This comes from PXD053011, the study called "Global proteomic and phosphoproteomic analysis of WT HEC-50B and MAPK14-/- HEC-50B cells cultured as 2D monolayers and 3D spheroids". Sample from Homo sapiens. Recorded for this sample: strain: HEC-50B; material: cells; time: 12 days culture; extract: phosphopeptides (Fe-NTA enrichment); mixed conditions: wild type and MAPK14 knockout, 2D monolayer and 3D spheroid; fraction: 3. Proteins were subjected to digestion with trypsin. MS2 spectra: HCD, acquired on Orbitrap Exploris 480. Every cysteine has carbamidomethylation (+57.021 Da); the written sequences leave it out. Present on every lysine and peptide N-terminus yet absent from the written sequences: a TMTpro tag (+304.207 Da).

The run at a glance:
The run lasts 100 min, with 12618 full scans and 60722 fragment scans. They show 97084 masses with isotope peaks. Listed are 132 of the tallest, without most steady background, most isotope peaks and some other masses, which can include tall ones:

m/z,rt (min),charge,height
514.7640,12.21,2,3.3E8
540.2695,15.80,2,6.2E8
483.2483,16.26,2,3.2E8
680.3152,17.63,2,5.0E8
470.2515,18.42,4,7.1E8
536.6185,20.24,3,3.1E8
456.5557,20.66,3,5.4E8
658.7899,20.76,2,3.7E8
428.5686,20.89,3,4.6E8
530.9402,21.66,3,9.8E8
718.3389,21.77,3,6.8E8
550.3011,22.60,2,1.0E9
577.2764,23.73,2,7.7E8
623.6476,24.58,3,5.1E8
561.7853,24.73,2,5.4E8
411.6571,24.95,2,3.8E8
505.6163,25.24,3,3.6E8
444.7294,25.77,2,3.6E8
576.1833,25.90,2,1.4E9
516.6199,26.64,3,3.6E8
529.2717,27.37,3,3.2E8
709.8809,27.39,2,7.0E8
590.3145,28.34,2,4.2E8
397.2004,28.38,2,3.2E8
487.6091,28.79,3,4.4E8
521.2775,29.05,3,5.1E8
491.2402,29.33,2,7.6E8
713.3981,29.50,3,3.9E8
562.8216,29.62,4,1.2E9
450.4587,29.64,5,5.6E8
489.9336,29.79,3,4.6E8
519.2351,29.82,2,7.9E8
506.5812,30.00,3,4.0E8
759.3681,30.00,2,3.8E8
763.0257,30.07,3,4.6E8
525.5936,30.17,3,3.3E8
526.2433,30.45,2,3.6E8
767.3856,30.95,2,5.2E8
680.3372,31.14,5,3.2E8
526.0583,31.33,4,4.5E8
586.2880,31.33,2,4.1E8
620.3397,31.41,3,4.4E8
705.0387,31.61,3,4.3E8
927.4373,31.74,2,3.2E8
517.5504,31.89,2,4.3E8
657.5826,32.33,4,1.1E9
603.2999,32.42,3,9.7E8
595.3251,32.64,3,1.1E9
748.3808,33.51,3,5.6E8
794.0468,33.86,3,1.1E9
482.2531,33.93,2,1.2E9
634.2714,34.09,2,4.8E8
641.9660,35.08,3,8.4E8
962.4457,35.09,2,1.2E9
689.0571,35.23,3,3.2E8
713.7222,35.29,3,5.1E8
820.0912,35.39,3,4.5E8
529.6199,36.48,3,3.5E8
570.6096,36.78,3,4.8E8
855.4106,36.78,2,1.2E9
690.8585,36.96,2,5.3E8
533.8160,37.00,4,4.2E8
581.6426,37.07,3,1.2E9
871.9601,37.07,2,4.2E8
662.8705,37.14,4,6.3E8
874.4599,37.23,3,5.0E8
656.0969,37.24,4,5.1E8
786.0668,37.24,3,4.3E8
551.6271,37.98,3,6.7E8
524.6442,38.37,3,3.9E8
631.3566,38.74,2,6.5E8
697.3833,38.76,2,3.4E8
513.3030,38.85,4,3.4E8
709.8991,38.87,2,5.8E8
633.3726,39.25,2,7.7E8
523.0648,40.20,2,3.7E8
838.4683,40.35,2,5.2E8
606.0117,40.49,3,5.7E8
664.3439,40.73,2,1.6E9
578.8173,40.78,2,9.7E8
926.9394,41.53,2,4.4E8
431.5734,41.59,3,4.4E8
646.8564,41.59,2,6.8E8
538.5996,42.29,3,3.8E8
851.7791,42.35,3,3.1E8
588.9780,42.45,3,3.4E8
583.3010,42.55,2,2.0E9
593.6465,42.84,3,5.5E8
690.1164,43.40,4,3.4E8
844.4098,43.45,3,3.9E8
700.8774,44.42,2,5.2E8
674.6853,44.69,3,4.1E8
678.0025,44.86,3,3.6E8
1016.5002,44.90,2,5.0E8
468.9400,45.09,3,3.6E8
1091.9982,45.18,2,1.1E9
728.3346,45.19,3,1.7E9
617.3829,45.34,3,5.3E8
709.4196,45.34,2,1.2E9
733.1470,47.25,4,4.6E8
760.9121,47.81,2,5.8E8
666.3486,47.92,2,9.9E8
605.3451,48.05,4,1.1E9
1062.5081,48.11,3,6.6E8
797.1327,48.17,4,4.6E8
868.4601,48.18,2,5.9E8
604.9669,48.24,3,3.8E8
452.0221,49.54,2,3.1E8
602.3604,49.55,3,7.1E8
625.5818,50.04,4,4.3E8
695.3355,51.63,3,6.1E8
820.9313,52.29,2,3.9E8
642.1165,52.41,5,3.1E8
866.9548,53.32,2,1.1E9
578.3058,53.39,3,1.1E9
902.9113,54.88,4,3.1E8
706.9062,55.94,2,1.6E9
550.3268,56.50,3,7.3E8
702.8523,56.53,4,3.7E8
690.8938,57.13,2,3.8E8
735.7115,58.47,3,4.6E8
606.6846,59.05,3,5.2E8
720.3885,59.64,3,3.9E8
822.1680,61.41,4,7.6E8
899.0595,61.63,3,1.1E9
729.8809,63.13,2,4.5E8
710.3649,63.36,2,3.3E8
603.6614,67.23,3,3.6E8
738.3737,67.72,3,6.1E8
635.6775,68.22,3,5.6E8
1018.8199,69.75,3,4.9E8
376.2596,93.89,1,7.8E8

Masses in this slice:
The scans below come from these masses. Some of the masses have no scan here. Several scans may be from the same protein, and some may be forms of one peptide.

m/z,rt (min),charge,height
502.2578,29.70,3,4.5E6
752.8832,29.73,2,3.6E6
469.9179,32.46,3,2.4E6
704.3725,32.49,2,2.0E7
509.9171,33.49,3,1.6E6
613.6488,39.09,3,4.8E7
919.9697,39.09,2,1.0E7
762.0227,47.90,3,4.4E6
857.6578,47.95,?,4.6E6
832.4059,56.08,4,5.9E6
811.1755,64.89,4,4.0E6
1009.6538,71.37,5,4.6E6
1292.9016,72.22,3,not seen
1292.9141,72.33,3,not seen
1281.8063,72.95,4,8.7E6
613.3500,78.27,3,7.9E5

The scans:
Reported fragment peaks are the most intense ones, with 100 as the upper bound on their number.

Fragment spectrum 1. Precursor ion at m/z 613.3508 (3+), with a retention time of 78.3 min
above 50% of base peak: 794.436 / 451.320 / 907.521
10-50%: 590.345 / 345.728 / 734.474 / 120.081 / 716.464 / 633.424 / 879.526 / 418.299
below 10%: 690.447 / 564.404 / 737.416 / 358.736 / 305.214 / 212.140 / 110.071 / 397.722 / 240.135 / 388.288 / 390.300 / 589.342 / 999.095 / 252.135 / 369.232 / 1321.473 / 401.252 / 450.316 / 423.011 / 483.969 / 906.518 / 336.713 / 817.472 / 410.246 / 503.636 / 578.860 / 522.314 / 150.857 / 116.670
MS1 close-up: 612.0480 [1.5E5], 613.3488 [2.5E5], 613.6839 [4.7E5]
Fragment matches:
y1 451.320
y2 564.404
b1 418.299
b3 590.345
b4 737.416
b5 794.436
b6 907.521
y3-H3PO4 633.424
y4-H3PO4 734.474
a1 390.300
a6 879.526
Imm-F 120.081
tag ion 305.214
Ranked matches:
1. IGDFGLVTS[+79.9663]LK, high
2. IGDFGLVT[+79.9663]SLK, very low
Same sequence; the site is what is uncertain.

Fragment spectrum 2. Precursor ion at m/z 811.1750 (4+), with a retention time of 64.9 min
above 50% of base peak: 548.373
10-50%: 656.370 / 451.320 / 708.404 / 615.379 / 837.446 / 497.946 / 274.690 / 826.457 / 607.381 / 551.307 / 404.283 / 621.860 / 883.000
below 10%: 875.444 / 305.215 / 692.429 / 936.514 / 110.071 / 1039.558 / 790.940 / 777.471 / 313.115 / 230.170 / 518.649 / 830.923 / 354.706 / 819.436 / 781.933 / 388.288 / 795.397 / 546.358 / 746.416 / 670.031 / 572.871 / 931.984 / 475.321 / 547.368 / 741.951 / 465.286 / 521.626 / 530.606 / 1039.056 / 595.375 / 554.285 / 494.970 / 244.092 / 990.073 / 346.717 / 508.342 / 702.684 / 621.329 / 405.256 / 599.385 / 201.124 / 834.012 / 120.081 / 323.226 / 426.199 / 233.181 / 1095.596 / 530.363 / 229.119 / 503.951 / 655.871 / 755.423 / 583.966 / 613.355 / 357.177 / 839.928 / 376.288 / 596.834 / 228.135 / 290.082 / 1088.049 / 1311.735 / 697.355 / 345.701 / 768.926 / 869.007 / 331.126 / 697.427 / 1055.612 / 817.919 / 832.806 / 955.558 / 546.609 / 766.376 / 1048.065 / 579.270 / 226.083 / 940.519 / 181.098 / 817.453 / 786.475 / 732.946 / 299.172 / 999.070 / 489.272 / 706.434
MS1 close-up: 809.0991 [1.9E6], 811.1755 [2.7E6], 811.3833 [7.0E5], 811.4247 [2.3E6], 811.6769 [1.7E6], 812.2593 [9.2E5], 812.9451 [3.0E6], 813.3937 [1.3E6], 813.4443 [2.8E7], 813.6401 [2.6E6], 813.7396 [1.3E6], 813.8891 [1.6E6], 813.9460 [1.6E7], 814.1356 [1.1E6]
Fragment matches:
y1 451.320
y2 548.373
y2(2+) 274.690
y3 708.404
y3(2+) 354.706
y4 837.446
y5 936.514
b1 404.283
b2 475.321
b3 546.358
b6(2+) 621.860
b10(2+) 839.928
b11(2+) 875.444
b12(2+) 931.984
y2-H2O 530.363
y4-H2O 819.436
b4-H3PO4 615.379
b6-H3PO4(2+) 572.871
b7-H3PO4 1311.735
b7-H3PO4(2+) 656.370
b9-H3PO4(2+) 755.423
b9-H2O(2+) 795.397
b10-H3PO4(2+) 790.940
b10-H2O(2+) 830.923
b11-H3PO4(2+) 826.457
b12-H3PO4(2+) 883.000
b15-H3PO4(2+) 1048.065
b15-H2O(2+) 1088.049
a1 376.288
internal SL 201.124
internal NE-H2O 226.083
internal LN 228.135
internal VE 229.119
internal NE 244.092
internal EC 290.082
internal ALN 299.172
internal NES-H2O 313.115
internal NES 331.126
internal LNE 357.177
tag ion 305.215
Ranked matches:
1. VAAS[+79.9663]PKS[+79.9663]PTAALNESLVECPK, very high

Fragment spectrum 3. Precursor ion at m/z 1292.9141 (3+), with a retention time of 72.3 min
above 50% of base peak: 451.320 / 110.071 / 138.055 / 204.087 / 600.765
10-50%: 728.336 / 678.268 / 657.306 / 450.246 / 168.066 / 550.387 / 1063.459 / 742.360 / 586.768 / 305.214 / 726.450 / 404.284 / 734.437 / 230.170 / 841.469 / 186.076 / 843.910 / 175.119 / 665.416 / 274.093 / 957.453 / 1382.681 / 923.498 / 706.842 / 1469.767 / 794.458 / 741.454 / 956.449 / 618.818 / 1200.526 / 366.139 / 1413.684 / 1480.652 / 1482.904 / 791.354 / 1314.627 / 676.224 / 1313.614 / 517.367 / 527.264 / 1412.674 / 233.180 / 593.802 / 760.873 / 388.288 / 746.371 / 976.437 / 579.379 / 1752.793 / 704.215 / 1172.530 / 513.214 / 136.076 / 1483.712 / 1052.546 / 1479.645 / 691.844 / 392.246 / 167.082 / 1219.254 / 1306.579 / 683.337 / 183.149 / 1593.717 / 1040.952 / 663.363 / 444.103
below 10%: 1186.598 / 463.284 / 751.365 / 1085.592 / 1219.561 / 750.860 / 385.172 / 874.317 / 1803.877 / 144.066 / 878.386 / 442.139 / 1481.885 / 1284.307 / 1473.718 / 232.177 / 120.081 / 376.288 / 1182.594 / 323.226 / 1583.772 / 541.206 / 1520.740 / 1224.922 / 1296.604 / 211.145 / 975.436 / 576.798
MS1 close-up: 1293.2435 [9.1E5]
Fragment matches:
y1 451.320
y2 579.379
y3 726.450
y4 841.469
y6 1085.592
y10 1469.767
b1 404.284
b2 517.367
b8 1186.598
b8(2+) 593.802
b11(2+) 750.860
b12-H2O 1583.772
a1 376.288
internal PSAE 385.172
Imm-H 110.071
Imm-F 120.081
tag ion 305.214
b11(2+)+i 751.365
Ranked matches:
1. VLSGNCNHQEGTS[+79.9663]S[+79.9663]DDELPSAEMIDFQK, very low
2. VLSGNCNHQEGT[+79.9663]SS[+79.9663]DDELPSAEMIDFQK, very low
3. VLSGNCNHQEGT[+79.9663]S[+79.9663]SDDELPSAEMIDFQK, very low
Same sequence; the site is what is uncertain.

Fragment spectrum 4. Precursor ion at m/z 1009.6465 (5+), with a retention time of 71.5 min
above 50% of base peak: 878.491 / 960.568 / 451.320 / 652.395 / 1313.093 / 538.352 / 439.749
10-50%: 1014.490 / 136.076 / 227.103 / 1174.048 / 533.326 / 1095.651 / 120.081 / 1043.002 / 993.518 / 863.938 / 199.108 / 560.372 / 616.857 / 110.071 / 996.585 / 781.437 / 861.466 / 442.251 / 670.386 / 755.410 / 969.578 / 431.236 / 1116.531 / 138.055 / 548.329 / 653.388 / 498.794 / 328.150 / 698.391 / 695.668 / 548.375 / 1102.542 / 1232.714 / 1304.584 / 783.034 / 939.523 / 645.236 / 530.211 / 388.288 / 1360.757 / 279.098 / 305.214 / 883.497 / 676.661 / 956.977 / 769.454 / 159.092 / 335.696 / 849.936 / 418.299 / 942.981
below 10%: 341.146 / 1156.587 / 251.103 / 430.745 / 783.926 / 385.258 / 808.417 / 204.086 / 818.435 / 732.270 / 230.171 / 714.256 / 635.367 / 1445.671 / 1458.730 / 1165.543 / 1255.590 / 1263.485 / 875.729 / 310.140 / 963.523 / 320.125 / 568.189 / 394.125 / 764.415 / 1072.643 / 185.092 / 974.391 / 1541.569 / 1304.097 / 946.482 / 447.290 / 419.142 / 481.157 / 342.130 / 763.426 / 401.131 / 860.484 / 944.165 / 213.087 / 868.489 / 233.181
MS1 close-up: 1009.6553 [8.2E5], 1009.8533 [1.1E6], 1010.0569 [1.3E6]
Fragment matches:
y1 451.320
y2 538.352
y3 652.395
y4 781.437
y5 878.491
y5(2+) 439.749
y6 993.518
y7 1156.587
y10 1445.671
b1 418.299
b2 533.326
b3 670.386
b3(2+) 335.696
b4 769.454
b5 883.497
b5(2+) 442.251
b6 996.585
b6(2+) 498.794
b7 1095.651
b7(2+) 548.329
b8 1232.714
b8(2+) 616.857
b9(2+) 698.391
b10(2+) 755.410
b11(2+) 783.926
b12(2+) 863.938
b13(2+) 956.977
b14(2+) 1014.490
b14(3+) 676.661
b15(2+) 1043.002
b15(3+) 695.668
b16(2+) 1116.531
b17(2+) 1174.048
b17(3+) 783.034
b18(2+) 1255.590
b19(2+) 1313.093
b19(3+) 875.729
y3-NH3 635.367
y4-H2O 763.426
y4-NH3 764.415
y5-H2O 860.484
y5-NH3 861.466
y5-H2O(2+) 430.745
y5-NH3(2+) 431.236
b17-NH3(2+) 1165.543
b19-H2O(2+) 1304.097
b19-NH3(2+) 1304.584
internal DP-CO 185.092
internal PE-CO 199.108
internal DP 213.087
internal PE 227.103
internal DY-CO 251.103
internal DY 279.098
internal PET-H2O 310.140
internal DGF 320.125
internal PET 328.150
internal PEN 341.146
internal DPE 342.130
internal DYD 394.125
internal TSDD 419.142
internal SDYD 481.157
internal PETSD 530.211
internal PETSDD 645.236
Imm-H 110.071
Imm-F 120.081
Imm-Y 136.076
Imm-W 159.092
tag ion 305.214
Ranked matches:
1. LDHVNIVHYNGCWDGFDYDPETSDDSLESSDYDPENSK as its M+1 isotope, high

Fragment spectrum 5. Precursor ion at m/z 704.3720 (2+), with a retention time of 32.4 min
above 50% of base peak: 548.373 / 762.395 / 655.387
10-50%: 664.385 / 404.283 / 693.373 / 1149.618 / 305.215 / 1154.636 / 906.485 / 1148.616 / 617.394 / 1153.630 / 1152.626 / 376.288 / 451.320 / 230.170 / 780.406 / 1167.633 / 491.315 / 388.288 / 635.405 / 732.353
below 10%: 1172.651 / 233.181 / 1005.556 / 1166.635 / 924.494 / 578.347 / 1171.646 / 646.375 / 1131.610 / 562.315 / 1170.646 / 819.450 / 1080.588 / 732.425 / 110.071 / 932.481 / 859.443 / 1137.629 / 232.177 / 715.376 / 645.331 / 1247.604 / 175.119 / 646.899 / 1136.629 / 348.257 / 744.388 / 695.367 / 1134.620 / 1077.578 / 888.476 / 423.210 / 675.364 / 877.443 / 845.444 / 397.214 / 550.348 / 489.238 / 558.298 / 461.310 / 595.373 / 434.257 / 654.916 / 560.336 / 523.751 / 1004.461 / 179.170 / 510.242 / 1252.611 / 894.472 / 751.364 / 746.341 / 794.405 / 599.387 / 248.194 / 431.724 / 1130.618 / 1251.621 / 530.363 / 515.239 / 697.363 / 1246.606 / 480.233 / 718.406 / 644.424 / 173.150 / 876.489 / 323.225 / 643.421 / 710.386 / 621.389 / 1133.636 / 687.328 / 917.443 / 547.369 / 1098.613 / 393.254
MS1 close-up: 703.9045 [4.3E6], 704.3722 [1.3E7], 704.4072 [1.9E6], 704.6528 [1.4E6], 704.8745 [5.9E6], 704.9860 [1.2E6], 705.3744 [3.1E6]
Fragment matches:
y1 451.320
y2 548.373
y3 715.376
y6 1004.461
b1 404.283
b2 491.315
b3 578.347
b4 693.373
y2-H2O 530.363
y3-H3PO4 617.394
y3-H2O 697.363
y4-H3PO4 732.425
y5-H3PO4 819.450
y6-H3PO4 906.485
b3-H2O 560.336
b4-H2O 675.364
b5-H3PO4 762.395
b6-H3PO4 859.443
a1 376.288
a3 550.348
precursor-H3PO4(2+) 655.387
precursor-H2O(2+) 695.367
tag ion 305.215
Ranked matches:
1. VSSDS[+79.9663]PK, very high

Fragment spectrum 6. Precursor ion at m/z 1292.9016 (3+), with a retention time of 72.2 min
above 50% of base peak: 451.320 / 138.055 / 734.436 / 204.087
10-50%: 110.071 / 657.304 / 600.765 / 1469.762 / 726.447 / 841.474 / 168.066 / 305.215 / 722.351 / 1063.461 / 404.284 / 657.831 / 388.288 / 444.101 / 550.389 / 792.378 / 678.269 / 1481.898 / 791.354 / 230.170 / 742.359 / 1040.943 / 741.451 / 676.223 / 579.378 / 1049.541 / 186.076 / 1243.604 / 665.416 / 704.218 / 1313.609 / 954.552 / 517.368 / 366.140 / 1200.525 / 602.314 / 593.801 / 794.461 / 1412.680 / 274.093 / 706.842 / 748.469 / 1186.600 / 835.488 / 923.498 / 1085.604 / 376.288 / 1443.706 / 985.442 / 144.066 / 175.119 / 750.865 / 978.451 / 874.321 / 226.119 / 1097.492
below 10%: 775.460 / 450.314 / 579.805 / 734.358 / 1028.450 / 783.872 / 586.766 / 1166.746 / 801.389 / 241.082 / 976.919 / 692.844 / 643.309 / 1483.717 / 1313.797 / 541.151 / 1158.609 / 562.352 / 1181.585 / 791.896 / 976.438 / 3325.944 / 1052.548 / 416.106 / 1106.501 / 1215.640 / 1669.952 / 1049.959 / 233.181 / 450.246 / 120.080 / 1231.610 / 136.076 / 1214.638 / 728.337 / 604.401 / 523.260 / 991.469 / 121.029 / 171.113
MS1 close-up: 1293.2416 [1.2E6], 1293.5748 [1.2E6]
Fragment matches:
y1 451.320
y2 579.378
y3 726.447
y4 841.474
y5 954.552
y6 1085.604
y7 1214.638
y10 1469.762
b1 404.284
b2 517.368
b3 604.401
b5 775.460
b7 1049.541
b8 1186.600
b8(2+) 593.801
b9(2+) 657.831
b10 1443.706
b10(2+) 722.351
b11(2+) 750.865
b12(2+) 801.389
y2-NH3 562.352
b11-NH3(2+) 742.359
b12-H2O(2+) 792.378
b15-H3PO4(2+) 976.919
a1 376.288
a8 1158.609
Imm-H 110.071
Imm-F 120.080
tag ion 305.215
y7+i 1215.640
Ranked matches:
1. VLSGNCNHQEGTS[+79.9663]S[+79.9663]DDELPSAEMIDFQK, low
2. VLSGNCNHQEGT[+79.9663]S[+79.9663]SDDELPSAEMIDFQK, very low
3. VLSGNCNHQEGT[+79.9663]SS[+79.9663]DDELPSAEMIDFQK, very low
Same sequence; the site is what is uncertain.

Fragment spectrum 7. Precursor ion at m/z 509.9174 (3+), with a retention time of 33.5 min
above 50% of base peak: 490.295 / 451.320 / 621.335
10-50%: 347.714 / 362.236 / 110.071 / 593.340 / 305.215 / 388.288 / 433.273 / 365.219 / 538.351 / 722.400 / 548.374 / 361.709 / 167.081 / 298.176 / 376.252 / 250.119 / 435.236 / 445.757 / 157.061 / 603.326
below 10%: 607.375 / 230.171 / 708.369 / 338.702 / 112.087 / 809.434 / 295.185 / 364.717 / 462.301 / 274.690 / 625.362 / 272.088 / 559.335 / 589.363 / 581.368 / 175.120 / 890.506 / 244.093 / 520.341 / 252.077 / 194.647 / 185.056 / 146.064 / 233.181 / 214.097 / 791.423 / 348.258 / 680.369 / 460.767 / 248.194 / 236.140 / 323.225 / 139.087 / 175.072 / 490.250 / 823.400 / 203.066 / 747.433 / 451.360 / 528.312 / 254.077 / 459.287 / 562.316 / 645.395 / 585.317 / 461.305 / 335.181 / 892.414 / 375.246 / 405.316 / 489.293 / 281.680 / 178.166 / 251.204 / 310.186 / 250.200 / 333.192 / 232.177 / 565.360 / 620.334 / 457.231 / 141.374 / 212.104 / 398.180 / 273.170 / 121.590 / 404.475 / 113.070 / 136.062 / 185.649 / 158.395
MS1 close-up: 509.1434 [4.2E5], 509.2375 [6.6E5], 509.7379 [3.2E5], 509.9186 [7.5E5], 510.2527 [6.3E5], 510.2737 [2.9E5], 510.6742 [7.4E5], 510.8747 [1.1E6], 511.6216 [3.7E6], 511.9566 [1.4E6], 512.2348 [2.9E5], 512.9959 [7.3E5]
Fragment matches:
y1 451.320
y2 538.351
b1 376.252
b2 433.273
b3 490.295
b4 621.335
b5 708.369
b6 823.400
y2-H2O 520.341
y3-H3PO4 607.375
y4-H3PO4 722.400
y5-H3PO4 809.434
b4-H2O 603.326
b7-H3PO4 892.414
a1 348.258
a3 462.301
a4 593.340
a5 680.369
internal SD-CO 175.072
internal SD-H2O 185.056
internal SD 203.066
tag ion 305.215
Ranked matches:
1. AGGMSDS[+79.9663]SK, very high

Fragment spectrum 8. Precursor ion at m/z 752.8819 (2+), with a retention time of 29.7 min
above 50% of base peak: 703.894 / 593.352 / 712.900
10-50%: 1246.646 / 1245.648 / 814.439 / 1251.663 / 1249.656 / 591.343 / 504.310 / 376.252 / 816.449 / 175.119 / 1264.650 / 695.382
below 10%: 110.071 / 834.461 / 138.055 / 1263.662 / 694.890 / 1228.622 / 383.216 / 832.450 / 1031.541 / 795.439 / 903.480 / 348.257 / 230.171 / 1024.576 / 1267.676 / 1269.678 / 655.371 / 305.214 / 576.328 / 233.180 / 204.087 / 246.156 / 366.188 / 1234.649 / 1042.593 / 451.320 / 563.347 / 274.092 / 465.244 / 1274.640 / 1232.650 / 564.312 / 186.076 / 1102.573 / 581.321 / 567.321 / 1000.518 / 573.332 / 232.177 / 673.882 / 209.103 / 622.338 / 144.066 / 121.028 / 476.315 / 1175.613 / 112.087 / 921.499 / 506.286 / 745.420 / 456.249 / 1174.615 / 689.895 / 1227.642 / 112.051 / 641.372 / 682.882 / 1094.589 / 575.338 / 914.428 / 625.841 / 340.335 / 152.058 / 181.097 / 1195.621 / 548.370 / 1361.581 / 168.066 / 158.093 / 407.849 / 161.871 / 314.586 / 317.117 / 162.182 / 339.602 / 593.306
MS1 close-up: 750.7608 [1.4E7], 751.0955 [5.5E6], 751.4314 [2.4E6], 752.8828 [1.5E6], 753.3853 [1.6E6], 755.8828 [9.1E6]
Fragment matches:
y1 175.119
y2 246.156
y3 383.216
y5 593.352
y8 914.428
b1 376.252
b2 504.310
b3 591.343
b5 745.420
y1-NH3 158.093
y3-NH3 366.188
y5-NH3 576.328
y8-H3PO4 816.449
y9-H3PO4 903.480
y10-H3PO4 1031.541
b3-H2O 573.332
b6-H3PO4 814.439
b8-H3PO4 1024.576
b9-H3PO4(2+) 581.321
a1 348.257
a2 476.315
a3 563.347
precursor-H3PO4(2+) 703.894
internal HA 209.103
Imm-H 110.071
Imm-R-NH3 112.087
tag ion 305.214
Ranked matches:
1. AQSPGS[+79.9663]PLHAR, very high

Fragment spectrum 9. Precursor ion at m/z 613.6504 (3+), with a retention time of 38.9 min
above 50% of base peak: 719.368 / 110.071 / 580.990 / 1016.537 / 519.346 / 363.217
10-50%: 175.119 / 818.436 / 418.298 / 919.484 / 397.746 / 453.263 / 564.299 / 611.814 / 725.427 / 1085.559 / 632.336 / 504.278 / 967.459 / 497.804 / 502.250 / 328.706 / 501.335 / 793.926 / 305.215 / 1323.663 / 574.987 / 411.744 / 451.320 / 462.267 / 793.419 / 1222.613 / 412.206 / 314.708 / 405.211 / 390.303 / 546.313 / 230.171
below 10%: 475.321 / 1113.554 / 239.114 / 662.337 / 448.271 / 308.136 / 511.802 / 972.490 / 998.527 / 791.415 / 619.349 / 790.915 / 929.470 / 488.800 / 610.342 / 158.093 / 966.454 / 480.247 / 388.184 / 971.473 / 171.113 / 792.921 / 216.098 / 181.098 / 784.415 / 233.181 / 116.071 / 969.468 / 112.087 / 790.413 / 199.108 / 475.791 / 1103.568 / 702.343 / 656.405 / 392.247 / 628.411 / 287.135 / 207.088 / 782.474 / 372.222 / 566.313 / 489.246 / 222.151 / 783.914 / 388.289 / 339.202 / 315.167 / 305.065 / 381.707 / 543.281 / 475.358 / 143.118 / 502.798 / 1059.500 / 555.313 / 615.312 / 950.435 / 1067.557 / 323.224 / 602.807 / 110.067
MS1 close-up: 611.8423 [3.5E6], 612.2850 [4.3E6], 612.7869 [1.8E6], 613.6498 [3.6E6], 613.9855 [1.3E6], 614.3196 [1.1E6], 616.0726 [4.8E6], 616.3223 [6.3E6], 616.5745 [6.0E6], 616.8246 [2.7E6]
Fragment matches:
y1 175.119
y3 405.211
y4 504.278
y5 632.336
y6 719.368
y7 818.436
y8 919.484
y9 1016.537
b1 418.298
b2 519.346
b3 656.405
b3(2+) 328.706
b4(2+) 412.206
y1-NH3 158.093
y2-NH3 287.135
y3-NH3 388.184
y5-NH3 615.312
y6-NH3 702.343
y9-H2O 998.527
y10-H3PO4 1085.559
y10-H3PO4(2+) 543.281
y11-H3PO4 1222.613
y11-H3PO4(2+) 611.814
y12-H3PO4 1323.663
y12-H3PO4(2+) 662.337
b2-H2O 501.335
b4-H3PO4 725.427
b4-H3PO4(2+) 363.217
b5-H3PO4(2+) 411.744
b6-H3PO4(2+) 462.267
b6-H2O(2+) 502.250
b7-H3PO4(2+) 511.802
b8-H3PO4(2+) 555.313
b9-H3PO4(2+) 619.349
a1 390.303
a3 628.411
precursor-H3PO4(3+) 580.990
internal PT-CO 171.113
internal PT-H2O 181.098
internal PT 199.108
internal SQ 216.098
internal TH 239.114
internal HS[+79.9663] 305.065
internal VSQ 315.167
Imm-H 110.071
Imm-R-NH3 112.087
tag ion 305.215
Ranked matches:
1. ITHS[+79.9663]PTVSQVTER, very high

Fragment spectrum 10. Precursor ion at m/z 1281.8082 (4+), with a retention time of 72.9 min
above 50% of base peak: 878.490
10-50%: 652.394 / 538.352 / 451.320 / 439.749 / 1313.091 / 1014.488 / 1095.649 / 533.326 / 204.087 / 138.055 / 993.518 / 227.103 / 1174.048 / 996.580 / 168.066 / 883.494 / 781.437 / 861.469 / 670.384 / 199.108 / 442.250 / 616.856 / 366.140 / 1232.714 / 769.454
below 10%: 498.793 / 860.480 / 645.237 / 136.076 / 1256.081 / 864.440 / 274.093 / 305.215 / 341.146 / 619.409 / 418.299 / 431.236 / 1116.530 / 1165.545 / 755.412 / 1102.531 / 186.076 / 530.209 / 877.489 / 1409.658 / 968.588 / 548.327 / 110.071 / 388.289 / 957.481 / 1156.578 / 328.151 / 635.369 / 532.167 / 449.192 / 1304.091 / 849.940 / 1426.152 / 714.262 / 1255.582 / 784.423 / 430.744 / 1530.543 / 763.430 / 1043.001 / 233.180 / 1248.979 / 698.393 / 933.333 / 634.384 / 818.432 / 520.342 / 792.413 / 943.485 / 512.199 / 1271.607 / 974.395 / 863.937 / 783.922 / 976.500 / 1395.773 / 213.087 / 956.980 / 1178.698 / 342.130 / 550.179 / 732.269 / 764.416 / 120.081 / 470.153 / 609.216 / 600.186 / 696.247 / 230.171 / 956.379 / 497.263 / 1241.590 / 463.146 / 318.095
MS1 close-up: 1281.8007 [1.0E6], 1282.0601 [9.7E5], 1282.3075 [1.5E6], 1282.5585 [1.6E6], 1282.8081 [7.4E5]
Fragment matches:
y1 451.320
y2 538.352
y3 652.394
y4 781.437
y5 878.490
y5(2+) 439.749
y6 993.518
y6(2+) 497.263
y7 1156.578
y8 1271.607
b1 418.299
b2 533.326
b3 670.384
b4 769.454
b5 883.494
b5(2+) 442.250
b6 996.580
b6(2+) 498.793
b7 1095.649
b7(2+) 548.327
b8 1232.714
b8(2+) 616.856
b9 1395.773
b9(2+) 698.393
b10(2+) 755.412
b11(2+) 783.922
b12(2+) 863.937
b13(2+) 956.980
b14(2+) 1014.488
b15(2+) 1043.001
b16(2+) 1116.530
b17(2+) 1174.048
b18(2+) 1255.582
b19(2+) 1313.091
b21(2+) 1426.152
y2-H2O 520.342
y3-H2O 634.384
y3-NH3 635.369
y4-H2O 763.430
y4-NH3 764.416
y5-H2O 860.480
y5-NH3 861.469
y5-H2O(2+) 430.744
y5-NH3(2+) 431.236
y6-NH3 976.500
b17-NH3(2+) 1165.545
b19-H2O(2+) 1304.091
a6 968.588
internal PE-CO 199.108
internal DP 213.087
internal PE 227.103
internal DDS 318.095
internal PET 328.151
internal PEN 341.146
internal DPE 342.130
Imm-H 110.071
Imm-F 120.081
Imm-Y 136.076
tag ion 305.215
b11(2+)+i 784.423
b12(2+)+i 864.440
b13(2+)+i 957.481
b18(2+)+i 1256.081
Ranked matches:
1. LDHVNIVHYNGCWDGFDYDPETS[+79.9663]DDSLESSDYDPENSK as its M+1 isotope, very low
2. LDHVNIVHYNGCWDGFDYDPETSDDS[+79.9663]LESSDYDPENSK as its M+1 isotope, very low
3. LDHVNIVHYNGCWDGFDYDPETSDDSLES[+79.9663]SDYDPENSK as its M+1 isotope, very low
4. LDHVNIVHYNGCWDGFDYDPETSDDSLESS[+79.9663]DYDPENSK as its M+1 isotope, very low
Same sequence; the site is what is uncertain.

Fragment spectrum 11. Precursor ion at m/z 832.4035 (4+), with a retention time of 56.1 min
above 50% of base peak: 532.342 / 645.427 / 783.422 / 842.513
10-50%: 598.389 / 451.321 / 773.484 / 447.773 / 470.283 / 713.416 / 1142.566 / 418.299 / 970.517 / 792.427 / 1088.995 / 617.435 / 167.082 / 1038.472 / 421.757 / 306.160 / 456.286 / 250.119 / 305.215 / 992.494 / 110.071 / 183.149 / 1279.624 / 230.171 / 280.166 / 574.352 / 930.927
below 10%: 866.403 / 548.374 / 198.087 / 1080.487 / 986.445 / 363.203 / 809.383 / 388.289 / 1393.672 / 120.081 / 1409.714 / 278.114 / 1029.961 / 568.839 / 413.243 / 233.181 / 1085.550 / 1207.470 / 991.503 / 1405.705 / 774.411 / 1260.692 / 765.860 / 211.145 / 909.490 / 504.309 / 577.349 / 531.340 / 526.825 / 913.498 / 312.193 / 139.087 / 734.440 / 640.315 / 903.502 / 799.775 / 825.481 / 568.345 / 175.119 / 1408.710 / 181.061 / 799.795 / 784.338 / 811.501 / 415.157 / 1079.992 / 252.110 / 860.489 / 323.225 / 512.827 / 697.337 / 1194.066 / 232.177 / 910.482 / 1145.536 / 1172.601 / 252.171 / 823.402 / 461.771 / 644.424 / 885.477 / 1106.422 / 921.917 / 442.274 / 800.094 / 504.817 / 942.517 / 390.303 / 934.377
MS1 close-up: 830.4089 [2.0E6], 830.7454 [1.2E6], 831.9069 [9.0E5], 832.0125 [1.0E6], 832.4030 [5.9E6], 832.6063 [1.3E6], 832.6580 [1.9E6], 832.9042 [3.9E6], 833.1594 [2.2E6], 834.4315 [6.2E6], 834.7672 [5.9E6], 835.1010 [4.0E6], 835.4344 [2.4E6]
Fragment matches:
y1 451.321
y2 598.389
y3 713.416
y5 913.498
y6 970.517
y7 1085.550
y8 1142.566
y9 1279.624
y9(2+) 640.315
y10 1393.672
y10(2+) 697.337
y11(2+) 765.860
y12(2+) 809.383
y13(2+) 866.403
y14(2+) 930.927
y16(2+) 1038.472
y17(2+) 1088.995
y18(2+) 1145.536
y19(2+) 1194.066
b1 418.299
b2 532.342
b3 645.427
b4 773.484
y14-H2O(2+) 921.917
y15-NH3(2+) 986.445
y16-NH3(2+) 1029.961
y17-H2O(2+) 1079.992
y17-NH3(2+) 1080.487
b5-H3PO4 842.513
a1 390.303
a3 617.435
internal PL-CO 183.149
internal PL 211.145
internal HN 252.110
internal PLT 312.193
Imm-H 110.071
Imm-F 120.081
tag ion 305.215
Ranked matches:
1. LNIQS[+79.9663]PLTSQENSHNHGDGAEDFK, very high

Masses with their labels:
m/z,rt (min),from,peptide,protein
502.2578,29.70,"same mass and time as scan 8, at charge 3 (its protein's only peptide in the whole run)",AQSPGS[+79.9663]PLHAR,SHROOM2 (rests on one peptide)
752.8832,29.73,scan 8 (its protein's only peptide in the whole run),AQSPGS[+79.9663]PLHAR,SHROOM2 (rests on one peptide)
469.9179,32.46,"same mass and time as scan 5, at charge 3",VSSDS[+79.9663]PK,WDR62
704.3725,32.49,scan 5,VSSDS[+79.9663]PK,WDR62
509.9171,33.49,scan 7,AGGMSDS[+79.9663]SK,GBF1
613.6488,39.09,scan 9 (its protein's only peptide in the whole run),ITHS[+79.9663]PTVSQVTER,ANK1 (rests on one peptide)
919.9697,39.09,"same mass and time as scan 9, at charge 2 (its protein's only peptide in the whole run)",ITHS[+79.9663]PTVSQVTER,ANK1 (rests on one peptide)
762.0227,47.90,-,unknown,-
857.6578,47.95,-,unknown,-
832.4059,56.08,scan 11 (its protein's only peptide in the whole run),LNIQS[+79.9663]PLTSQENSHNHGDGAEDFK,SIN3B (rests on one peptide)
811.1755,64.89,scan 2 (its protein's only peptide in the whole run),VAAS[+79.9663]PKS[+79.9663]PTAALNESLVECPK,CEP55 (rests on one peptide)
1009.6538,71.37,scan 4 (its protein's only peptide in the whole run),LDHVNIVHYNGCWDGFDYDPETSDDSLESSDYDPENSK as its M+1 isotope,EIF2AK2 (rests on one peptide)
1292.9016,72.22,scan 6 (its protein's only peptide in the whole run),VLSGNCNHQEGTS[+79.9663]S[+79.9663]DDELPSAEMIDFQK (site uncertain),GCFC2 (rests on one peptide)
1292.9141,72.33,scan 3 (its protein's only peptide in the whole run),VLSGNCNHQEGTS[+79.9663]S[+79.9663]DDELPSAEMIDFQK (site uncertain),GCFC2 (rests on one peptide)
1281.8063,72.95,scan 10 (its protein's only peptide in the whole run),LDHVNIVHYNGCWDGFDYDPETS[+79.9663]DDSLESSDYDPENSK as its M+1 isotope (site uncertain),EIF2AK2 (rests on one peptide)
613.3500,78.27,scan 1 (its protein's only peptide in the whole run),IGDFGLVTS[+79.9663]LK (site uncertain),EIF2AK2 (rests on one peptide)

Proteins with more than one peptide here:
- Scans 1, 4 and 10: 2 peptides of Interferon-induced, double-stranded RNA-activated protein kinase (EIF2AK2, P19525). These scans cover residues 315-352 and 430-440 of its 551 residues.